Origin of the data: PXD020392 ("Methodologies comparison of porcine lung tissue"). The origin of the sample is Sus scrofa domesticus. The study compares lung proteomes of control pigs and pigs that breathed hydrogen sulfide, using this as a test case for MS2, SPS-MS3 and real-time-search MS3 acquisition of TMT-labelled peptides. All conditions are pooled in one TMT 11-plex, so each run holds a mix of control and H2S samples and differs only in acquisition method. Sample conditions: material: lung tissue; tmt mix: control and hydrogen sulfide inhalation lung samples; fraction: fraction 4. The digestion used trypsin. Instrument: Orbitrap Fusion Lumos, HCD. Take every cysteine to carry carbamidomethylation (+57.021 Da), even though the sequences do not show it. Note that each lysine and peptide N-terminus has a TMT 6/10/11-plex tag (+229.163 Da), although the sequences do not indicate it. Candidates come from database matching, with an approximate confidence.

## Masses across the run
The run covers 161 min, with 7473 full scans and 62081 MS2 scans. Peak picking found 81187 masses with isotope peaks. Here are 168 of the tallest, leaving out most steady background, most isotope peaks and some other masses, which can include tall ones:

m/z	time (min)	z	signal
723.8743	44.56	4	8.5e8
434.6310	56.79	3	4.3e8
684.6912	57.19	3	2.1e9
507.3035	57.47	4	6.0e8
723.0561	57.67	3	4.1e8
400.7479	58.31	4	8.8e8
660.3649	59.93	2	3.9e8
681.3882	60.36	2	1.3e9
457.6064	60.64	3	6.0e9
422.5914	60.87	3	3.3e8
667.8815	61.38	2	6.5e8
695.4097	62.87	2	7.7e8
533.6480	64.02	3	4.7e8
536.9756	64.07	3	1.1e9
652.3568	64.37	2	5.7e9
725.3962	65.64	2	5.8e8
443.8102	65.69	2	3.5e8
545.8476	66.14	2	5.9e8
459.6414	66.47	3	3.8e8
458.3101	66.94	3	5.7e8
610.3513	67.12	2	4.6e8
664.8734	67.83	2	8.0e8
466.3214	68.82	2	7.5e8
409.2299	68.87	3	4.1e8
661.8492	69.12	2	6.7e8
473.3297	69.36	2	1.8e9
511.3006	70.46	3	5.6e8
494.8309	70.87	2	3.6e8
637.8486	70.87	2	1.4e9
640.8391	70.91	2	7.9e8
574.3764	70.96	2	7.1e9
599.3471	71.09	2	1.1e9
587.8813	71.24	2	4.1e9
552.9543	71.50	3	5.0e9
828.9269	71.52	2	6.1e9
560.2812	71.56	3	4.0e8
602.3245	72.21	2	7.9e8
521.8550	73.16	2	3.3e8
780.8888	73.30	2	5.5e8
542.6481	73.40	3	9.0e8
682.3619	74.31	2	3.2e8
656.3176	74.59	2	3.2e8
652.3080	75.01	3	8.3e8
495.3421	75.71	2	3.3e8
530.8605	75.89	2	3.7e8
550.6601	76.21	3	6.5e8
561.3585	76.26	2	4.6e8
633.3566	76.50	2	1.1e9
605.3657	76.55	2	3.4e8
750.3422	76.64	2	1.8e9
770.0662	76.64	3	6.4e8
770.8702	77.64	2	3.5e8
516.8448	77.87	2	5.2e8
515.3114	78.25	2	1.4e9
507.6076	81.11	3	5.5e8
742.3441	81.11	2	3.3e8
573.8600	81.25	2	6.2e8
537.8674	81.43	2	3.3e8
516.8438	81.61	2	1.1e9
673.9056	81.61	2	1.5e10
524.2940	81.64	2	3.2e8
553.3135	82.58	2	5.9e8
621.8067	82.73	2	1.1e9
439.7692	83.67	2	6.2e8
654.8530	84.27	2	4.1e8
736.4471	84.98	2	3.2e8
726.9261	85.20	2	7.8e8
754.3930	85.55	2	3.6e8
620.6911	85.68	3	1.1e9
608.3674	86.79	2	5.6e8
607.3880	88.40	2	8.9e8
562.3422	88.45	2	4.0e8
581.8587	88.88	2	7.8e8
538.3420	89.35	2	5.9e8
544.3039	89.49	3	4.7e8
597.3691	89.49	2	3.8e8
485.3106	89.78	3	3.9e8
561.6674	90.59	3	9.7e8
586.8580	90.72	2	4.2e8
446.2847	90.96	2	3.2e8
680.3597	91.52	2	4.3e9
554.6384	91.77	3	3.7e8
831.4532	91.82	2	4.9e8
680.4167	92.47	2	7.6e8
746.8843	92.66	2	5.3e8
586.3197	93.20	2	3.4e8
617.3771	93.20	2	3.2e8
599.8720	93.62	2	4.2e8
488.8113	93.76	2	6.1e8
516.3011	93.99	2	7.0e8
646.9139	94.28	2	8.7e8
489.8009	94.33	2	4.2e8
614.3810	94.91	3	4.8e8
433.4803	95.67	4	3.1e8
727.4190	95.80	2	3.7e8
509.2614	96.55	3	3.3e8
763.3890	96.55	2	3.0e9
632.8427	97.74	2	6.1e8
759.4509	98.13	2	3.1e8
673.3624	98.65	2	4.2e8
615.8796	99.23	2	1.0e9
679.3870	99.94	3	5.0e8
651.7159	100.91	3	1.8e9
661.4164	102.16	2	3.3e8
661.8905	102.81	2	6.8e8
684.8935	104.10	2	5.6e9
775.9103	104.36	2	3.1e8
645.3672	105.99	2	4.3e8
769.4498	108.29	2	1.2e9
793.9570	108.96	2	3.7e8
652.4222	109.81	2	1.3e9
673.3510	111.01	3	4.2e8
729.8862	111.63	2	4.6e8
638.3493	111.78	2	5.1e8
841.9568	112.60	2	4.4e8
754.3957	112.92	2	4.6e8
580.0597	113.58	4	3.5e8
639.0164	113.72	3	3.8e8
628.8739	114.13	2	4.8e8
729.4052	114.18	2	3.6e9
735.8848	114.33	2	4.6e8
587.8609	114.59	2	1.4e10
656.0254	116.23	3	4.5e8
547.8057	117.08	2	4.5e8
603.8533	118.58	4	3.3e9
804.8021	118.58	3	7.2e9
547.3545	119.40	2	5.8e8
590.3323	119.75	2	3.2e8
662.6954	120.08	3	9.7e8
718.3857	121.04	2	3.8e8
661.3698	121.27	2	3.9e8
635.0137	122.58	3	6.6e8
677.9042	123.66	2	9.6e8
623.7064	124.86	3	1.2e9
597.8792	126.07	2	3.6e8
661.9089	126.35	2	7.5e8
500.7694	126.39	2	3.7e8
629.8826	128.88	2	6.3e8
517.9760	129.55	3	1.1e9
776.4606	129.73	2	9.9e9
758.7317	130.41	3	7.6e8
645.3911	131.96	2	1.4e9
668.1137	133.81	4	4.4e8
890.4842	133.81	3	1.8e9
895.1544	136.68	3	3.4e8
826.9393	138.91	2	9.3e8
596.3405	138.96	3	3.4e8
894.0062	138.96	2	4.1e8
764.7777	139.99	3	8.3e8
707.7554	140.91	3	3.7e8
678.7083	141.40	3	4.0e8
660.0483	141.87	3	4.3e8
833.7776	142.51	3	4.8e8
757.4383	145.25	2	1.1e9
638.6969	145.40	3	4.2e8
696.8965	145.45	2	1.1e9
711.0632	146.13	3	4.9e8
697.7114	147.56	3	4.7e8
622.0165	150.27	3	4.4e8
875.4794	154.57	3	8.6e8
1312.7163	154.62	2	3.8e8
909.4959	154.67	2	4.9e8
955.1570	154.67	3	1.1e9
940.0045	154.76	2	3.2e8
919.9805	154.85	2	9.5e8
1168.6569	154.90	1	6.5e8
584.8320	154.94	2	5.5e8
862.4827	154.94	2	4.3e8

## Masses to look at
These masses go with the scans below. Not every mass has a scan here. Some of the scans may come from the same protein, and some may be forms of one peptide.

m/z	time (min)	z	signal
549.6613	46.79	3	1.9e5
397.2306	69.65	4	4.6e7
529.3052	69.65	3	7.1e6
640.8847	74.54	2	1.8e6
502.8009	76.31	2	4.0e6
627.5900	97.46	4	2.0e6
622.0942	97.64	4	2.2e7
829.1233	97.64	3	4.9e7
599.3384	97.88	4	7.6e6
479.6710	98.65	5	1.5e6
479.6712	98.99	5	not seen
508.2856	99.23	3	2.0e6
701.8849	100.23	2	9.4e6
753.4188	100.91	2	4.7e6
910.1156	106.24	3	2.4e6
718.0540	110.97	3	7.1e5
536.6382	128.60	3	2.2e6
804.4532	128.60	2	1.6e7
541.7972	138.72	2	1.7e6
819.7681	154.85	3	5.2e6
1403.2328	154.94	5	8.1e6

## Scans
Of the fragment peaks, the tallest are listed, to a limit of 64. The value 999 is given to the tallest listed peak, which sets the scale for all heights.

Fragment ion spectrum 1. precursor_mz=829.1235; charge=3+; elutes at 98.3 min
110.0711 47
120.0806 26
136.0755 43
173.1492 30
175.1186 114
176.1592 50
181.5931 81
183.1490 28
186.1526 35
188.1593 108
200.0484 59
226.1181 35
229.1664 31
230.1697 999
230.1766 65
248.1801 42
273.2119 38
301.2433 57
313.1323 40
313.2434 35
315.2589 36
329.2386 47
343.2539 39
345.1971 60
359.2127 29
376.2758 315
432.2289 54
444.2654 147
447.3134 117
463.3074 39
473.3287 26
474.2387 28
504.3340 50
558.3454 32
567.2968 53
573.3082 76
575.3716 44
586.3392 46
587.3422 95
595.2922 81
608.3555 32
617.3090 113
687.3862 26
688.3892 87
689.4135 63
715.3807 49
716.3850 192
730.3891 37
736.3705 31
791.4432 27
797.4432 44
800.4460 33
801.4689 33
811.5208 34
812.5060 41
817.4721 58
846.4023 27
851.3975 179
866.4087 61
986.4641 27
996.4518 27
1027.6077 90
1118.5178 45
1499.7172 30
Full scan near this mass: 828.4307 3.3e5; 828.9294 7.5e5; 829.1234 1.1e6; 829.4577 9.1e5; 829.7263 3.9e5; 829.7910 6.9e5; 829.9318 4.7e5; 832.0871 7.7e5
Peak identities:
376.28 y1
504.33 y2
689.41 y4
817.47 y5
1027.61 y7
329.24 b1
444.27 b2
573.31 b3
736.37 b4
851.40 b5
800.45 y5-NH3
996.45 b6-H2O
301.24 a1
608.36 int YSK
136.08 Y immonium
230.17 whole tag
Likeliest peptide: VDEYDYSKPIQGQQK (secure)
Protein: Succinate dehydrogenase [ubiquinone] flavoprotein subunit, mitochondrial (SDHA, Q0QF01)

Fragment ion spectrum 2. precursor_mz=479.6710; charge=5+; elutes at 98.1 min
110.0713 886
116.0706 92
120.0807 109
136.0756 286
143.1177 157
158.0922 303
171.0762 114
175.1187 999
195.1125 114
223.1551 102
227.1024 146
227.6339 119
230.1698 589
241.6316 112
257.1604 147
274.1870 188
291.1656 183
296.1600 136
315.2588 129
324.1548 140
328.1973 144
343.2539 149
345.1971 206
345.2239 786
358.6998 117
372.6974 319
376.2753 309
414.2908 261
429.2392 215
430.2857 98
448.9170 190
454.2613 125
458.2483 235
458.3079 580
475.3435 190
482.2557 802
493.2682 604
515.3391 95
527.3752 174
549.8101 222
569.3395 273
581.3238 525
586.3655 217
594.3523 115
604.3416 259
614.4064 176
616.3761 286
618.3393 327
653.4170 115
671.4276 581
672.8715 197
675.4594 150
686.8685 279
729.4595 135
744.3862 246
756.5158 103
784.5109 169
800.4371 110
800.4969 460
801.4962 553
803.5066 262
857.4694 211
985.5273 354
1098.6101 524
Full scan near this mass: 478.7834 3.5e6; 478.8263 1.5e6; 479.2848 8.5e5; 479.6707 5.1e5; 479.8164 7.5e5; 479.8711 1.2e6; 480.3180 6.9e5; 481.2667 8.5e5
Peak identities:
175.12 y1
274.19 y2
345.22 y3
458.31 y4
586.37 y5
345.20 b1
482.26 b2
241.63 b2^2
581.32 b3
291.17 b3^2
744.39 b4
372.70 b4^2
857.47 b5
429.24 b5^2
985.53 b6
493.27 b6^2
1098.61 b7
549.81 b7^2
618.34 b8^2
686.87 b9^2
458.25 b9^3
158.09 y1-NH3
257.16 y2-NH3
328.20 y3-NH3
569.34 y5-NH3
454.26 a2
195.11 int PP
227.10 int PE
324.15 int PPE
110.07 H immonium
136.08 Y immonium
230.17 whole tag
Likeliest peptide: DHVYLQLHHLPPEQLAVR (secure)
Protein: Succinate dehydrogenase [ubiquinone] flavoprotein subunit, mitochondrial (SDHA, Q0QF01)

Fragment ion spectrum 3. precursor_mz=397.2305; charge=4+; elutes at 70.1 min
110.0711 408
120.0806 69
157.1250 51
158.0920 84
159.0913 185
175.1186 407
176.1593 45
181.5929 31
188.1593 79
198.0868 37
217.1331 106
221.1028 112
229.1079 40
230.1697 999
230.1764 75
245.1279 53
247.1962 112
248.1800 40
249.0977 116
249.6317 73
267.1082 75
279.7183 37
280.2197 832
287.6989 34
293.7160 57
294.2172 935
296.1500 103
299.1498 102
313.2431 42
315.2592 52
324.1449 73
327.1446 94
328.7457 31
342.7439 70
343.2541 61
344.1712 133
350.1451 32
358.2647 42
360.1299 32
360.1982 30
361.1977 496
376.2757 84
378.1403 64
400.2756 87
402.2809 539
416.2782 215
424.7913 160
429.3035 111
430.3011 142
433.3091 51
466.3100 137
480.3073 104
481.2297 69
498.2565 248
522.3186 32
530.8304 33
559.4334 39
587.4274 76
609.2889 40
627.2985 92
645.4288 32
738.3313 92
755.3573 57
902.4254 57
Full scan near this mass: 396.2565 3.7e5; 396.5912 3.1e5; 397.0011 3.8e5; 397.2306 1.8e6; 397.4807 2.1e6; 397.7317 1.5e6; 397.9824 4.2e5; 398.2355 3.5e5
Peak identities:
175.12 y1
361.20 y2
498.26 y3
249.63 y3^2
627.30 y4
755.36 y5
902.43 y6
587.43 b1
294.22 b1^2
342.74 b2^2
416.28 b3^2
480.31 b4^2
158.09 y1-NH3
344.17 y2-NH3
481.23 y3-NH3
609.29 y4-H2O
738.33 y5-NH3
559.43 a1
217.13 int PF-CO
245.13 int PF
249.10 int EH-H2O
267.11 int EH
296.15 int HW-CO
324.14 int HW
110.07 H immonium
120.08 F immonium
159.09 W immonium
230.17 whole tag
Likeliest peptide: KPFQEHWR (secure)
Protein: Succinate dehydrogenase [ubiquinone] flavoprotein subunit, mitochondrial (SDHA, Q0QF01)

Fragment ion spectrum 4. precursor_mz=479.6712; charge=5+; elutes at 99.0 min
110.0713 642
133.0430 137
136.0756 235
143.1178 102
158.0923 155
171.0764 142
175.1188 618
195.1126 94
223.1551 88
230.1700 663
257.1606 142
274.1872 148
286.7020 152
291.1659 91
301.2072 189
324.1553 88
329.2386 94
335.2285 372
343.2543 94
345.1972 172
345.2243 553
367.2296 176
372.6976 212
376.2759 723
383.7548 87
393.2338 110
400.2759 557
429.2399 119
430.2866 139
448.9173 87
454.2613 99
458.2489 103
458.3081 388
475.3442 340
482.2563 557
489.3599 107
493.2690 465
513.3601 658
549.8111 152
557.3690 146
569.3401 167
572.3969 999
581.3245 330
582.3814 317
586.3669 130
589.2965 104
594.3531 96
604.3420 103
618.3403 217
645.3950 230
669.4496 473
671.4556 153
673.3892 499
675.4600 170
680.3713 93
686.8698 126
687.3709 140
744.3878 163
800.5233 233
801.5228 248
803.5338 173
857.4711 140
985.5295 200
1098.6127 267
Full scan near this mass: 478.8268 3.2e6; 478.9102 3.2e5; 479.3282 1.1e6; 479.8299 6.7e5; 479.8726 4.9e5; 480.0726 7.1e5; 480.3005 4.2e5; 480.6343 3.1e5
Same precursor as scan 2. The peaks in common include scan 2's b8^2, b9^2, b9^3, y1, y2, y3, y4 and y5.
Peak identities:
175.12 y1
274.19 y2
345.22 y3
458.31 y4
586.37 y5
345.20 b1
482.26 b2
581.32 b3
291.17 b3^2
744.39 b4
372.70 b4^2
857.47 b5
429.24 b5^2
985.53 b6
493.27 b6^2
1098.61 b7
549.81 b7^2
618.34 b8^2
686.87 b9^2
458.25 b9^3
158.09 y1-NH3
257.16 y2-NH3
569.34 y5-NH3
454.26 a2
195.11 int PP
324.16 int PPE
110.07 H immonium
136.08 Y immonium
230.17 whole tag
687.37 b9^2 isotope
Likeliest peptide: DHVYLQLHHLPPEQLAVR (secure)
Protein: Succinate dehydrogenase [ubiquinone] flavoprotein subunit, mitochondrial (SDHA, Q0QF01)
Likely also present: AVLCPPPVK, charge 3, m/z 480.30; its peaks: y1 376.28, b2 400.28, y2 475.34, b3 513.36, y3 572.40, y4 669.45, b4 673.39

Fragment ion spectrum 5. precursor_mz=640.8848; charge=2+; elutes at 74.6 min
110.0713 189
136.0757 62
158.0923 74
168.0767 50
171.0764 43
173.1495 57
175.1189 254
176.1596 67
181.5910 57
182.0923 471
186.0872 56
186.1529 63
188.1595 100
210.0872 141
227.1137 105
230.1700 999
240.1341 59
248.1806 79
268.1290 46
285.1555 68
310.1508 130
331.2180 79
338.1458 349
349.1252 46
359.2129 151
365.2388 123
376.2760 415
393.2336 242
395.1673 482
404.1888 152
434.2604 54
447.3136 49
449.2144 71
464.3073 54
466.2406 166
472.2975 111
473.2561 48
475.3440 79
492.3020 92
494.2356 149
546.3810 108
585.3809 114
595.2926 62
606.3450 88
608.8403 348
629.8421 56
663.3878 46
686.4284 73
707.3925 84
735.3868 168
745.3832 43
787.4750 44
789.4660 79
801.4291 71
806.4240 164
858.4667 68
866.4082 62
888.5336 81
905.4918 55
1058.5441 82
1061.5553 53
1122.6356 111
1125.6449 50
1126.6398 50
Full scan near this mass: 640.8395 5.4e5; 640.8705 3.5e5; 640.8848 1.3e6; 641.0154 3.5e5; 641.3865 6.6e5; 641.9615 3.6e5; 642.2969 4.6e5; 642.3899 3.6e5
Peak identities:
376.28 y1
475.34 y2
546.38 y3
789.47 y5
888.53 y6
393.23 b1
492.30 b2
606.35 b3
735.39 b4
806.42 b5
905.49 b6
365.24 a1
464.31 a2
707.39 a4
136.08 Y immonium
230.17 whole tag
Likeliest peptide: YVNEAVK (secure)
Protein: Rho guanine nucleotide exchange factor 11 (A0A8D1J2M0)

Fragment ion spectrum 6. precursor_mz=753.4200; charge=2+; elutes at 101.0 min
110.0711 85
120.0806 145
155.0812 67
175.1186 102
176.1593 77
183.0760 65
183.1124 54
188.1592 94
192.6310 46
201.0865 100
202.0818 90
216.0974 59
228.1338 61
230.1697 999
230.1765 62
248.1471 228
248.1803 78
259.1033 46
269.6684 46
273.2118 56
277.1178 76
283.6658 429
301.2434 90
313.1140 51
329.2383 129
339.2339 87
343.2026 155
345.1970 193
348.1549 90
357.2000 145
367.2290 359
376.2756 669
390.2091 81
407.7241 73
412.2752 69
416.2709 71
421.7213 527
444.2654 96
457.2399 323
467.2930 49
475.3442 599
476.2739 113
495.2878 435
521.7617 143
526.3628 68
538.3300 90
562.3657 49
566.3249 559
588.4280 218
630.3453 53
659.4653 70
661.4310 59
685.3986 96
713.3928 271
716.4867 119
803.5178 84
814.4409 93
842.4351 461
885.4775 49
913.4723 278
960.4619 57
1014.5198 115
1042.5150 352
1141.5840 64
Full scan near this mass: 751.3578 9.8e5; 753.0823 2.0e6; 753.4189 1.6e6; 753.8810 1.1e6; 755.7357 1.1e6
Peak identities:
376.28 y1
475.34 y2
345.20 b1
444.27 b2
630.35 b3
960.46 b6
416.27 a2
230.17 whole tag
Likeliest peptide: DVWSNEAVK (secure)
Protein: UBX domain-containing protein 7 (UBXN7, A0A0B8RS63)

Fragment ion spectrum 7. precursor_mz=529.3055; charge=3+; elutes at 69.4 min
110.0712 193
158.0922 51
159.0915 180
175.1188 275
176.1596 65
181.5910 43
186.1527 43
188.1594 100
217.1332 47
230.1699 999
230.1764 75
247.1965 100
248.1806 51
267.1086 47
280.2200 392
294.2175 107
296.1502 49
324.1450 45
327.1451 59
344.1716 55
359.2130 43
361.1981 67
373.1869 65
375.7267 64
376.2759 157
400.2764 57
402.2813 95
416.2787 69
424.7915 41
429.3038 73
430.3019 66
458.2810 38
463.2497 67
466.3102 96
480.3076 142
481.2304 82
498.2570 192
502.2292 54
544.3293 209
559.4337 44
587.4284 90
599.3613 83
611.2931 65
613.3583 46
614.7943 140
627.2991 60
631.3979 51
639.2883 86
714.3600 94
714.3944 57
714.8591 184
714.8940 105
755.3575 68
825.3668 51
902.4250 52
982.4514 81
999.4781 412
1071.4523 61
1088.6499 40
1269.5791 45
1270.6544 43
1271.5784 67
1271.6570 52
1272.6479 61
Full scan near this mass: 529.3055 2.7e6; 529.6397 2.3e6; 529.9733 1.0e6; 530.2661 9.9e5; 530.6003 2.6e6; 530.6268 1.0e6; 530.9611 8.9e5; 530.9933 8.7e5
Same neutral mass as scan 3, at another charge. Recurring here: that scan's b3^2, b4^2, y1, y2, y3, y4, y5 and y6.
Peak identities:
175.12 y1
361.20 y2
498.26 y3
627.30 y4
755.36 y5
902.43 y6
999.48 y7
587.43 b1
294.22 b1^2
416.28 b3^2
480.31 b4^2
1088.65 b5
613.36 b6^2
158.09 y1-NH3
344.17 y2-NH3
481.23 y3-NH3
982.45 y7-NH3
559.43 a1
373.19 int PFQ
502.23 int PFQE
639.29 int PFQEH
825.37 int PFQEHW
110.07 H immonium
159.09 W immonium
230.17 whole tag
Likeliest peptide: KPFQEHWR (secure)
Protein: Succinate dehydrogenase [ubiquinone] flavoprotein subunit, mitochondrial (SDHA, Q0QF01)

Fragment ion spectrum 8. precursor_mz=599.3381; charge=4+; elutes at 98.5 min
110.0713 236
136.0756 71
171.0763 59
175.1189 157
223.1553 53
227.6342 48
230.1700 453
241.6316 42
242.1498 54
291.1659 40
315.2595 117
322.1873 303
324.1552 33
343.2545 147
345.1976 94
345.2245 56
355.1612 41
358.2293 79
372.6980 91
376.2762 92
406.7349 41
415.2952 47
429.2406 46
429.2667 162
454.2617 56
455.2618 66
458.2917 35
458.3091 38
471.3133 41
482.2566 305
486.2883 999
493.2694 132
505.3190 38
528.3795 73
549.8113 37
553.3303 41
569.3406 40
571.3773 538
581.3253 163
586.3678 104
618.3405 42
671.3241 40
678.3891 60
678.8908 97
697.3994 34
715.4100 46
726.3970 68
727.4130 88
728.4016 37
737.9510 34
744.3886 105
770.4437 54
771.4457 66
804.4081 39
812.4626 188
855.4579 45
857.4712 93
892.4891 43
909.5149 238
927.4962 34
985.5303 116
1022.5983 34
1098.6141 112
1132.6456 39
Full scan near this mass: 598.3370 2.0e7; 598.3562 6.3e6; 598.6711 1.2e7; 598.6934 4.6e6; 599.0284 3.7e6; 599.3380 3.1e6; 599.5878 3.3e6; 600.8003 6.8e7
Same neutral mass as scan 4, in a different charge state. Shared peaks include that scan's b6^2, b7, b7^2, b8^2, y1, y3, y4 and y5.
Peak identities:
175.12 y1
345.22 y3
458.31 y4
586.37 y5
715.41 y6
812.46 y7
406.73 y7^2
909.51 y8
455.26 y8^2
1022.60 y9
345.20 b1
482.26 b2
241.63 b2^2
581.33 b3
291.17 b3^2
744.39 b4
372.70 b4^2
857.47 b5
429.24 b5^2
985.53 b6
493.27 b6^2
1098.61 b7
549.81 b7^2
618.34 b8^2
569.34 y5-NH3
697.40 y6-H2O
892.49 y8-NH3
454.26 a2
553.33 a3
242.15 int LQ
324.16 int PPE
355.16 int PEQ
110.07 H immonium
136.08 Y immonium
230.17 whole tag
Likeliest peptide: DHVYLQLHHLPPEQLAVR (secure)
Protein: Succinate dehydrogenase [ubiquinone] flavoprotein subunit, mitochondrial (SDHA, Q0QF01)

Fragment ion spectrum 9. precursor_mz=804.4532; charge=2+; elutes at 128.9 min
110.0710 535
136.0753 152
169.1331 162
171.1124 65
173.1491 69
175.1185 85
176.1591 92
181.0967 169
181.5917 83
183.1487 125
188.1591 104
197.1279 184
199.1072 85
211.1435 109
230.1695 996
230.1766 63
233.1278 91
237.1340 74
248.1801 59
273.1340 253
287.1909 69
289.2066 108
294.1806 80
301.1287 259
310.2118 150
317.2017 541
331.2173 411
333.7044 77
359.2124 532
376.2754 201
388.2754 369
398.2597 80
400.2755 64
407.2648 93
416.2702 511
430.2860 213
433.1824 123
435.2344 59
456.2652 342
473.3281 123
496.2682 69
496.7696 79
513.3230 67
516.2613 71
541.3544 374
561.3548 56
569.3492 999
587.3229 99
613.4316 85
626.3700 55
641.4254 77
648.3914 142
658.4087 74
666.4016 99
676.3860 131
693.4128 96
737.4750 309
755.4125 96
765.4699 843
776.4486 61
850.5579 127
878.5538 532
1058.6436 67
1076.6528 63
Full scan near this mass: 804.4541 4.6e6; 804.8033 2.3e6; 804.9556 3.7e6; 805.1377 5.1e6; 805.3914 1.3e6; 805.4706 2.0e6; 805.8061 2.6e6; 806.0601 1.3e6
Peak identities:
433.18 y3
359.21 b1
456.27 b2
569.35 b3
666.40 b4
765.47 b5
878.55 b6
1076.65 b8
648.39 b4-H2O
1058.64 b8-H2O
331.22 a1
541.35 a3
737.48 a5
850.56 a6
169.13 int PV-CO
171.11 int PT-CO
181.10 int PT-H2O
183.15 int PI-CO
197.13 int PV
199.11 int PT
211.14 int PI
237.13 int VH
273.13 int HY-CO
301.13 int HY
310.21 int IPV
407.26 int PIPV
435.23 int PTVH
110.07 H immonium
136.08 Y immonium
230.17 whole tag
Likeliest peptide: EPIPVLPTVHYN (secure)
Protein: Succinate dehydrogenase [ubiquinone] flavoprotein subunit, mitochondrial (SDHA, Q0QF01)

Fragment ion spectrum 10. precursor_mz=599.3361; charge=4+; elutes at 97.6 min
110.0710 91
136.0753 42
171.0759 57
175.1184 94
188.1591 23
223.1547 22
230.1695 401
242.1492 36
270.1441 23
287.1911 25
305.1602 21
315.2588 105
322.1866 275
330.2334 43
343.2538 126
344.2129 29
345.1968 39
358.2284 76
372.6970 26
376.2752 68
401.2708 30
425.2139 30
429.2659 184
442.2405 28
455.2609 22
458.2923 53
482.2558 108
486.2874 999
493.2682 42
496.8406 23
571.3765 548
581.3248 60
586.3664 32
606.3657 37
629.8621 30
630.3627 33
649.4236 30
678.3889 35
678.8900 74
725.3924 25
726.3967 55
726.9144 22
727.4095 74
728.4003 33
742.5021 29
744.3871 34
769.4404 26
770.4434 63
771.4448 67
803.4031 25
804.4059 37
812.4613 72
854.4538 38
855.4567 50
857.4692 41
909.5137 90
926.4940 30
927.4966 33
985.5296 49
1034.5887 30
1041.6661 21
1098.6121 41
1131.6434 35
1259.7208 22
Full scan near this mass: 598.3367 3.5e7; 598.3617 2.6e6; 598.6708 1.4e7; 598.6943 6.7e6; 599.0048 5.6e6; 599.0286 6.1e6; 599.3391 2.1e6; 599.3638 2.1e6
Same neutral mass as scan 2, at another charge. The peaks in common include that scan's b4, b4^2, b5, b6, b6^2, b7, y1 and y5.
Peak identities:
175.12 y1
586.37 y5
812.46 y7
909.51 y8
455.26 y8^2
345.20 b1
482.26 b2
581.32 b3
744.39 b4
372.70 b4^2
857.47 b5
985.53 b6
493.27 b6^2
1098.61 b7
110.07 H immonium
136.08 Y immonium
230.17 whole tag
Likeliest peptide: DHVYLQLHHLPPEQLAVR (secure)
Protein: Succinate dehydrogenase [ubiquinone] flavoprotein subunit, mitochondrial (SDHA, Q0QF01)

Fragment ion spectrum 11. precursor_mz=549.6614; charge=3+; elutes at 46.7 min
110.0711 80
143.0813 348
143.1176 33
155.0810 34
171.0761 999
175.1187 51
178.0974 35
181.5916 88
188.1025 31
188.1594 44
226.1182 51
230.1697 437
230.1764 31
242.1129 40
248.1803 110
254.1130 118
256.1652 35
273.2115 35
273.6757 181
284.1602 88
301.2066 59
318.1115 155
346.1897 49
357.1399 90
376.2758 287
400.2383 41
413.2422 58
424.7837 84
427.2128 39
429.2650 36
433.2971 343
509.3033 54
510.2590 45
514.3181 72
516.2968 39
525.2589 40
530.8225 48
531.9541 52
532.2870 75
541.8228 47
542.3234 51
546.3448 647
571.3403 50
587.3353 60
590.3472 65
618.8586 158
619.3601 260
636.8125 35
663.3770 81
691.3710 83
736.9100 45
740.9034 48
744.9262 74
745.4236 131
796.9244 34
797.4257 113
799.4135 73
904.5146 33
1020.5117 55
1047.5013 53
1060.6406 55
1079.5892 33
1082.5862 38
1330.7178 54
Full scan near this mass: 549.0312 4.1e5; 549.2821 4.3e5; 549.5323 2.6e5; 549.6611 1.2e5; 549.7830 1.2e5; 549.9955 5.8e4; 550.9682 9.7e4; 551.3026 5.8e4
Peak identities:
376.28 y1
424.78 y3^2
1060.64 y5
530.82 y5^2
301.21 b1
429.27 b2
516.30 b3
587.34 b4
799.41 b6
273.21 a1
230.17 whole tag
Likeliest peptide: AQSAPDKDK (probable)
Protein: Rho guanine nucleotide exchange factor 11 (A0A8D1J2M0)

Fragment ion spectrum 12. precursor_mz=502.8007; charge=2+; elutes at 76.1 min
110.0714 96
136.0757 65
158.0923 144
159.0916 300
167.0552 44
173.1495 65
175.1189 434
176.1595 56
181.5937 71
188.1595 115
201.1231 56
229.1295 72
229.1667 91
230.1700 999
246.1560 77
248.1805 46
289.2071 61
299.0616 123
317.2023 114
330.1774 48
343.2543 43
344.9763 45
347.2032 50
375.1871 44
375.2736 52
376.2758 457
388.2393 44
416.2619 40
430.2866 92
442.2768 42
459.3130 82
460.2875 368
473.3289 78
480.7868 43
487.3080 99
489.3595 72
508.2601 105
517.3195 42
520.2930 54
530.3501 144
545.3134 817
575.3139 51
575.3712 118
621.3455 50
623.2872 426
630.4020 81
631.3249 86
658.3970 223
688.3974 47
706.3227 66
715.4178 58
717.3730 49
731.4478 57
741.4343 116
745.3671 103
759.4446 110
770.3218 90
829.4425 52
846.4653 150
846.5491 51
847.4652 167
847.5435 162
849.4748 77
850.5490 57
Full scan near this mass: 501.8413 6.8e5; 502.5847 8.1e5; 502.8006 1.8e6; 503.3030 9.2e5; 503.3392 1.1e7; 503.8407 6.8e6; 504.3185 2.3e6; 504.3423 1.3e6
Peak identities:
175.12 y1
246.16 y2
347.20 y3
460.29 y4
575.31 y5
688.40 y6
317.20 b1
430.29 b2
545.31 b3
658.40 b4
759.44 b5
158.09 y1-NH3
229.13 y2-NH3
330.18 y3-NH3
442.28 y4-H2O
741.43 b5-H2O
289.21 a1
517.32 a3
630.40 a4
731.45 a5
230.17 whole tag
Likeliest peptide: SLDLTAR (secure)
Protein: Rho guanine nucleotide exchange factor 11 (A0A8D1J2M0)

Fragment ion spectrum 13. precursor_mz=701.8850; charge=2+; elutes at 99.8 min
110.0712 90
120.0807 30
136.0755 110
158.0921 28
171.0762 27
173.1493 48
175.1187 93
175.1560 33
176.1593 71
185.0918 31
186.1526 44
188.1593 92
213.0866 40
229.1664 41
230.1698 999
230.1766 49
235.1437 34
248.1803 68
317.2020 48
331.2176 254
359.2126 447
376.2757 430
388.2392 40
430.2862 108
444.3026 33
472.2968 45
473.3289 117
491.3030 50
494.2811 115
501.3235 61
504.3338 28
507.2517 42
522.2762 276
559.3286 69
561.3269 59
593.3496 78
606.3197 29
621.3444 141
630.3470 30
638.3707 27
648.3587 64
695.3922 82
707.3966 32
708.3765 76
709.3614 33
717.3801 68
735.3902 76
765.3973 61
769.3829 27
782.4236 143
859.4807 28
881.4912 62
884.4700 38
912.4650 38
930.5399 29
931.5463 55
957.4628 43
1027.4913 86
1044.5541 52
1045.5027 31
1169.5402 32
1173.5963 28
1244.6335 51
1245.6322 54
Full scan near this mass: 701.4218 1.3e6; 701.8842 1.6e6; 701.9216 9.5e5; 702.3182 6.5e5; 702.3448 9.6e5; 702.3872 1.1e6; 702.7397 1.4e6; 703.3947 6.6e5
Peak identities:
376.28 y1
491.30 y2
638.37 y3
695.39 y4
782.42 y5
881.49 y6
1044.55 y7
359.21 b1
522.28 b2
621.34 b3
708.38 b4
765.40 b5
912.47 b6
1027.49 b7
331.22 a1
494.28 a2
593.35 a3
884.47 a6
120.08 F immonium
136.08 Y immonium
230.17 whole tag
Likeliest peptide: EYVSGFDK (secure)
Protein: Ectonucleotide pyrophosphatase/phosphodiesterase family member 3 (ENPP3, K7GMV8)

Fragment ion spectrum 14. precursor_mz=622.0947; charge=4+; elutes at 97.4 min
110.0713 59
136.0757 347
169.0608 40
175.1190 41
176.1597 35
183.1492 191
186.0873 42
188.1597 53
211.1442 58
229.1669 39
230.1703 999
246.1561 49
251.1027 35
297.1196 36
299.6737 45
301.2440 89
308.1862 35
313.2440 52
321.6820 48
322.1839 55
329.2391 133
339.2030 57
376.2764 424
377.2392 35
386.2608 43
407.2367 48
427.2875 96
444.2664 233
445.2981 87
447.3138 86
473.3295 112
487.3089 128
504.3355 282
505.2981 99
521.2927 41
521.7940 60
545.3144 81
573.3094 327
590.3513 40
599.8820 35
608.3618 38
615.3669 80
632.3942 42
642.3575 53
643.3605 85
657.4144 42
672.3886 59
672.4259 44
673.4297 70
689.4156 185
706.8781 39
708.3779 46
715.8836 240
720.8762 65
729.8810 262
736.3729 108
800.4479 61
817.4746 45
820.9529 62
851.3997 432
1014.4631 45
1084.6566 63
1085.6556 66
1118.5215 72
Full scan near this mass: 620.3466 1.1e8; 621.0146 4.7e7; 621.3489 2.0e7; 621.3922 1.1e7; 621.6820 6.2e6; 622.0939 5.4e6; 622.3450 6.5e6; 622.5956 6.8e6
The same neutral mass as scan 1, in a different charge state. Recurring here: scan 1's b2, b3, b4, b5, y1, y2, y4 and y5.
Peak identities:
376.28 y1
504.34 y2
632.39 y3
689.42 y4
817.47 y5
329.24 b1
444.27 b2
573.31 b3
736.37 b4
851.40 b5
1014.46 b6
729.88 b8^2
487.31 y2-NH3
615.37 y3-NH3
308.19 y3-NH3^2
672.39 y4-NH3
800.45 y5-NH3
720.88 b8-H2O^2
301.24 a1
545.31 a3
708.38 a4
183.15 int PI-CO
186.09 int QG
211.14 int PI
251.10 int YS
339.20 int PIQ
427.29 int SK-H2O
445.30 int SK
590.35 int YSK-H2O
608.36 int YSK
136.08 Y immonium
230.17 whole tag
Likeliest peptide: VDEYDYSKPIQGQQK (secure)
Protein: Succinate dehydrogenase [ubiquinone] flavoprotein subunit, mitochondrial (SDHA, Q0QF01)

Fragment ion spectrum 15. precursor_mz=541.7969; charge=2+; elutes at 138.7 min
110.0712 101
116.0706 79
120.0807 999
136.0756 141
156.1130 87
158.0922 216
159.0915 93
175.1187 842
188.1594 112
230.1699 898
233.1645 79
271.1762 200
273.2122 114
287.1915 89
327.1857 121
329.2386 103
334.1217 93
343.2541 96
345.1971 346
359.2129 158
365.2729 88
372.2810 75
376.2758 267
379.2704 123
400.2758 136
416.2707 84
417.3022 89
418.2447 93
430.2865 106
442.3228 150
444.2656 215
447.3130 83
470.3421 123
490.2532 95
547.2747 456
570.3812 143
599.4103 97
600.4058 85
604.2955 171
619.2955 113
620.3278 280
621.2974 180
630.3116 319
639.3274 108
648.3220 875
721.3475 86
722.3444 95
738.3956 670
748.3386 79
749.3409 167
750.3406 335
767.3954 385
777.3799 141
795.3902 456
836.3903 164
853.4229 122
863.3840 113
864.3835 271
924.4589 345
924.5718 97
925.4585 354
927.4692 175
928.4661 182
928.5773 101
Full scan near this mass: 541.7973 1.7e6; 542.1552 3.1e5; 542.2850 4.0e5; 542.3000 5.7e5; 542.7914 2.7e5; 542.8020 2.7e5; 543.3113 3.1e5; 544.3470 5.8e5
Peak identities:
175.12 y1
639.33 y5
738.40 y6
345.20 b1
444.27 b2
648.32 b4
158.09 y1-NH3
418.24 y3-NH3
630.31 b4-H2O
416.27 a2
620.33 a4
120.08 F immonium
230.17 whole tag
Likeliest peptide: DVGM[+15.9949]IFR (probable); or DVGM[+15.9949]FIR (outside chance)
Protein: Rho guanine nucleotide exchange factor 11 (A0A8D1J2M0)

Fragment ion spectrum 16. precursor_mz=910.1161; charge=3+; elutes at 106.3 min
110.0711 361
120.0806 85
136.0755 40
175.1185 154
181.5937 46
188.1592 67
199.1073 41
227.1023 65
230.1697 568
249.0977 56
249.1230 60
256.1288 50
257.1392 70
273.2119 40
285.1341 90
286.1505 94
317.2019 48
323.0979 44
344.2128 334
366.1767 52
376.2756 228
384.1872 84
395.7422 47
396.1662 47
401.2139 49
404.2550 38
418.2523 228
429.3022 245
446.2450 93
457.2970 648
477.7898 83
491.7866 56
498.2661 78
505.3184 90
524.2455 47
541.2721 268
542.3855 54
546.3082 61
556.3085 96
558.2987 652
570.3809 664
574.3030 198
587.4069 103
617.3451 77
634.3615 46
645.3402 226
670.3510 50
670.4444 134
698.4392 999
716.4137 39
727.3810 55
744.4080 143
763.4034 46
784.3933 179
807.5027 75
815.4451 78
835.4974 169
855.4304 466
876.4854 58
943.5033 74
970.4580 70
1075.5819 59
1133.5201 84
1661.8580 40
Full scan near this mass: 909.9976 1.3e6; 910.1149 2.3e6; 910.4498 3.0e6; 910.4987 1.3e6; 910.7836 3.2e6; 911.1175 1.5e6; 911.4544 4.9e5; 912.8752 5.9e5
Peak identities:
175.12 y1
558.30 y5
784.39 y7
855.43 y8
970.46 y9
1133.52 y10
344.21 b1
457.30 b2
570.38 b3
698.44 b4
835.50 b5
418.25 b5^2
491.79 b6^2
556.31 b7^2
670.35 b9^2
286.15 y2-NH3
541.27 y5-NH3
384.19 y7-NH3^2
429.30 a2
542.39 a3
670.44 a4
807.50 a5
199.11 int PE-CO
227.10 int PE
256.13 int PGT
257.14 int HF-CO
285.13 int HF
110.07 H immonium
120.08 F immonium
136.08 Y immonium
230.17 whole tag
Likeliest peptide: NIIQHFENNQQYDAPEPGTQR (secure)
Protein: Rho guanine nucleotide exchange factor 11 (A0A8D1J2M0)

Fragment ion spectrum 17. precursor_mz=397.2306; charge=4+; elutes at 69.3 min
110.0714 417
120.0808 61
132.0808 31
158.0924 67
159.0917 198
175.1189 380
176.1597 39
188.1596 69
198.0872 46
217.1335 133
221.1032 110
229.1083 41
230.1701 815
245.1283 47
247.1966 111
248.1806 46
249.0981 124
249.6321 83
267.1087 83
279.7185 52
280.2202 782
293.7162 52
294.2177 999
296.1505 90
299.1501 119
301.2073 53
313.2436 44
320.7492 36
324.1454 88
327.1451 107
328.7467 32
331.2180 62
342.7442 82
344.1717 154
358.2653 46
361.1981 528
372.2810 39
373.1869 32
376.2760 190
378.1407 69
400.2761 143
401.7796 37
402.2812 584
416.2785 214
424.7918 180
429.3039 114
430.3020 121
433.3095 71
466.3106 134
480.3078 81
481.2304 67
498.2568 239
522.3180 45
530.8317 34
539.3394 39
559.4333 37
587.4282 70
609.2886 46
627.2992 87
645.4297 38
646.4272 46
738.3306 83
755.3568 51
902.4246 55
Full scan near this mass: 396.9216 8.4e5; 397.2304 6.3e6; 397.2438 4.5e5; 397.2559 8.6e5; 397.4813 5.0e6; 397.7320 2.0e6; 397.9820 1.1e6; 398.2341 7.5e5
The same precursor as scan 3. Recurring here: that scan's b4^2, y1, y2, y3, y3^2, y4, y5 and y6.
Peak identities:
175.12 y1
361.20 y2
498.26 y3
249.63 y3^2
627.30 y4
755.36 y5
902.42 y6
587.43 b1
294.22 b1^2
342.74 b2^2
416.28 b3^2
480.31 b4^2
158.09 y1-NH3
344.17 y2-NH3
481.23 y3-NH3
609.29 y4-H2O
738.33 y5-NH3
559.43 a1
217.13 int PF-CO
245.13 int PF
249.10 int EH-H2O
267.11 int EH
296.15 int HW-CO
324.15 int HW
373.19 int PFQ
110.07 H immonium
120.08 F immonium
159.09 W immonium
230.17 whole tag
Likeliest peptide: KPFQEHWR (secure)
Protein: Succinate dehydrogenase [ubiquinone] flavoprotein subunit, mitochondrial (SDHA, Q0QF01)

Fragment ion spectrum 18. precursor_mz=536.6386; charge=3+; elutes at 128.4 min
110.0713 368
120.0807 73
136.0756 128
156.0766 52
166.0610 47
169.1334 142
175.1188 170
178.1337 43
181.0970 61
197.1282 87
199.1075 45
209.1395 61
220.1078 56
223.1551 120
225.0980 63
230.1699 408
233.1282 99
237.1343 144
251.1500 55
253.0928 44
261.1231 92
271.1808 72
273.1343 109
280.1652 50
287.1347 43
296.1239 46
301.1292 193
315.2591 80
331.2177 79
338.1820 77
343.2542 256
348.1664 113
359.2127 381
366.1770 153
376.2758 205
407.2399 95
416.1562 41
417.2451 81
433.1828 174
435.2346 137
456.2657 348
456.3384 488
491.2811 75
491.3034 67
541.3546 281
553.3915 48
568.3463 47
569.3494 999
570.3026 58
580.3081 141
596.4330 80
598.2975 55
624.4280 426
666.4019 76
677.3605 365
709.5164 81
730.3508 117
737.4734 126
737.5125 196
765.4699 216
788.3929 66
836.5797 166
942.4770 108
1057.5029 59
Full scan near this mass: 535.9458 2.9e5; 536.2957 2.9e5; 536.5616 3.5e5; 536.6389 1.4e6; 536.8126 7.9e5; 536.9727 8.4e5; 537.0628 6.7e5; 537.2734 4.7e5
The same neutral mass as scan 9, at another charge. Shared peaks include that scan's b1, b2, b3, b4, b5 and y3.
Peak identities:
296.12 y2
433.18 y3
730.35 y6
359.21 b1
456.27 b2
569.35 b3
666.40 b4
765.47 b5
416.16 y3-NH3
331.22 a1
541.35 a3
737.47 a5
338.18 int TVH
435.23 int PTVH
598.30 int PTVHY
110.07 H immonium
136.08 Y immonium
230.17 whole tag
Likeliest peptide: EPIPVLPTVHYN (secure)
Protein: Succinate dehydrogenase [ubiquinone] flavoprotein subunit, mitochondrial (SDHA, Q0QF01)

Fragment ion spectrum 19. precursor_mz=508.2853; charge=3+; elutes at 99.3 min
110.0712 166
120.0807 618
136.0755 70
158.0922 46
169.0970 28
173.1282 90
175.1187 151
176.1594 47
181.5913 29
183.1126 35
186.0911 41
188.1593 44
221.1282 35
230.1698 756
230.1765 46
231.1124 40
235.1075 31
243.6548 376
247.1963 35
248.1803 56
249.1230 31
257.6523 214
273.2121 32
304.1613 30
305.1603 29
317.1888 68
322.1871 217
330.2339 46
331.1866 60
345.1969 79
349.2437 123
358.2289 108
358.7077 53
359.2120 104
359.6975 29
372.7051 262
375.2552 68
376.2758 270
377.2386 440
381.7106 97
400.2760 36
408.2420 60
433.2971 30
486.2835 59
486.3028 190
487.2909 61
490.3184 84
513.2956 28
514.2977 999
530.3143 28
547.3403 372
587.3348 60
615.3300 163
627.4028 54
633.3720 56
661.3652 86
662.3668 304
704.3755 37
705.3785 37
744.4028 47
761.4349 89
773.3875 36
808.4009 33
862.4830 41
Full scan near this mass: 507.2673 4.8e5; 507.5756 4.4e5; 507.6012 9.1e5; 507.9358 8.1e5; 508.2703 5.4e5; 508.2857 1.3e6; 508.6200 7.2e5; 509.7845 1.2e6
Peak identities:
376.28 y1
490.32 y2
547.34 y3
662.37 y4
761.43 y5
862.48 y6
377.24 b1
514.30 b2
257.65 b2^2
661.37 b3
331.19 b3^2
381.71 b4^2
530.31 y3-NH3
744.40 b4-H2O
372.71 b4-H2O^2
349.24 a1
486.30 a2
633.37 a3
221.13 int FT-CO
231.11 int FT-H2O
249.12 int FT
110.07 H immonium
120.08 F immonium
230.17 whole tag
Likeliest peptide: FHFTVDGNK (secure)
Protein: Succinate dehydrogenase [ubiquinone] flavoprotein subunit, mitochondrial (SDHA, Q0QF01)

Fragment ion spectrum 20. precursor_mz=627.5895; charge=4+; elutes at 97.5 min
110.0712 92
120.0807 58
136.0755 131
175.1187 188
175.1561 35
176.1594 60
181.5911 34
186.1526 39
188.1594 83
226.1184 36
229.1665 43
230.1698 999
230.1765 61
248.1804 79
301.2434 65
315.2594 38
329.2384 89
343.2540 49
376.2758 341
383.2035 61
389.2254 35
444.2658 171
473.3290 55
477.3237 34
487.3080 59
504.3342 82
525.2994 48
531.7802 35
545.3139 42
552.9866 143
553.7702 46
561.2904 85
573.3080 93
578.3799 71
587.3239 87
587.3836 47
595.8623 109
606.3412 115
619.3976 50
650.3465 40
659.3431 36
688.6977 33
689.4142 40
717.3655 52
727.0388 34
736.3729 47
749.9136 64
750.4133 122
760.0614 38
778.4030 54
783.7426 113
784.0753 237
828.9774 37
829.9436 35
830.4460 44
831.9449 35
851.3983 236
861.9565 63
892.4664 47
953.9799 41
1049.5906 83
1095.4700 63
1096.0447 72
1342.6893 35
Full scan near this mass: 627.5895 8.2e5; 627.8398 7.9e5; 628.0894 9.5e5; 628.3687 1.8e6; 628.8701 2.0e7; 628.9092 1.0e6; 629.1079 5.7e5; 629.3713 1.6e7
Peak identities: -
Likeliest peptide: no reliable match

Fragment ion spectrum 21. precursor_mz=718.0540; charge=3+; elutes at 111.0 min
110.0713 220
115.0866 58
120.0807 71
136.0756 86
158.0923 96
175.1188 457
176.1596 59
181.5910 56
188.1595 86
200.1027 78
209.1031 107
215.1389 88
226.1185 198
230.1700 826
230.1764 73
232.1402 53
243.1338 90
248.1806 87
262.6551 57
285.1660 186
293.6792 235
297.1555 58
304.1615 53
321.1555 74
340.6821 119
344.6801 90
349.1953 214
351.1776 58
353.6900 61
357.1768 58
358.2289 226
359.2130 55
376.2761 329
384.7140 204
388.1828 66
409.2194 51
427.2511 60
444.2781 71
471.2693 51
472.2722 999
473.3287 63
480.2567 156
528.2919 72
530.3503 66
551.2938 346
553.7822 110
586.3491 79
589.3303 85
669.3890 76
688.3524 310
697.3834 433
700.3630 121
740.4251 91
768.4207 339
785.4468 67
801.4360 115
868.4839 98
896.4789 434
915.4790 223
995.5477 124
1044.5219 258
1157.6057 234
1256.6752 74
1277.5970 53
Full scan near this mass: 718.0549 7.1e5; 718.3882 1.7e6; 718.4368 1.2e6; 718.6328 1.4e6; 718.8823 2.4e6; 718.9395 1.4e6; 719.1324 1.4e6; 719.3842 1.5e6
Peak identities:
175.12 y1
409.22 y3
480.26 y4
551.29 y5
688.35 y6
344.68 y6^2
801.44 y7
915.48 y8
1044.52 y9
1157.61 y10
1256.68 y11
358.23 b1
472.27 b2
697.38 b4
768.42 b5
896.48 b6
995.55 b7
158.09 y1-NH3
321.16 y2-NH3
444.28 a2
669.39 a4
740.43 a5
868.48 a6
200.10 int QA
209.10 int HA
215.14 int LE-CO
226.12 int PQ
243.13 int LE
297.16 int PQA
351.18 int HAAA
357.18 int LEN
110.07 H immonium
136.08 Y immonium
230.17 whole tag
Likeliest peptide: QNPQAQVLENLHAAAYR (secure)
Protein: Cytochrome b-c1 complex subunit 2, mitochondrial (A0A480ZC83)

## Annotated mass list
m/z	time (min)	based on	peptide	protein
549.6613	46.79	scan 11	AQSAPDKDK	Rho guanine nucleotide exchange factor 11 (A0A8D1J2M0)
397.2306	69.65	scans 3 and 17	KPFQEHWR	SDHA
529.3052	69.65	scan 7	KPFQEHWR	SDHA
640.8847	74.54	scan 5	YVNEAVK	Rho guanine nucleotide exchange factor 11 (A0A8D1J2M0)
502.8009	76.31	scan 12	SLDLTAR	Rho guanine nucleotide exchange factor 11 (A0A8D1J2M0)
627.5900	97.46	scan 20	not assigned	-
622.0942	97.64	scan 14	VDEYDYSKPIQGQQK	SDHA
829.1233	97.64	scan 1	VDEYDYSKPIQGQQK	SDHA
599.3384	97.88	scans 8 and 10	DHVYLQLHHLPPEQLAVR	SDHA
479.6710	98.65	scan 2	DHVYLQLHHLPPEQLAVR	SDHA
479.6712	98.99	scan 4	DHVYLQLHHLPPEQLAVR	SDHA
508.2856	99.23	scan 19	FHFTVDGNK	SDHA
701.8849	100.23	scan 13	EYVSGFDK	ENPP3
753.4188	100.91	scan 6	DVWSNEAVK	UBXN7
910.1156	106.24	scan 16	NIIQHFENNQQYDAPEPGTQR	Rho guanine nucleotide exchange factor 11 (A0A8D1J2M0)
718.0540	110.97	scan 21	QNPQAQVLENLHAAAYR	Cytochrome b-c1 complex subunit 2, mitochondrial (A0A480ZC83)
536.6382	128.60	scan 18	EPIPVLPTVHYN	SDHA
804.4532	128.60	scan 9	EPIPVLPTVHYN	SDHA
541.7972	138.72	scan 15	DVGM[+15.9949]IFR	Rho guanine nucleotide exchange factor 11 (A0A8D1J2M0)
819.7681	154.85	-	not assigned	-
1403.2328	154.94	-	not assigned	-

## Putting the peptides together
- Scans 1, 2, 3, 4, 7, 8, 9, 10, 14, 17, 18 and 19: 5 peptides of Succinate dehydrogenase [ubiquinone] flavoprotein subunit, mitochondrial (SDHA, Q0QF01). These scans cover residues 33-41, 362-379, 398-409 and 601-623 of its 664 residues.
- Scans 5, 11, 12, 15 and 16: 5 peptides of Rho guanine nucleotide exchange factor 11 (A0A8D1J2M0). These scans cover residues 549-557, 607-627, 959-965, 998-1004 and 1461-1467 of its 1562 residues.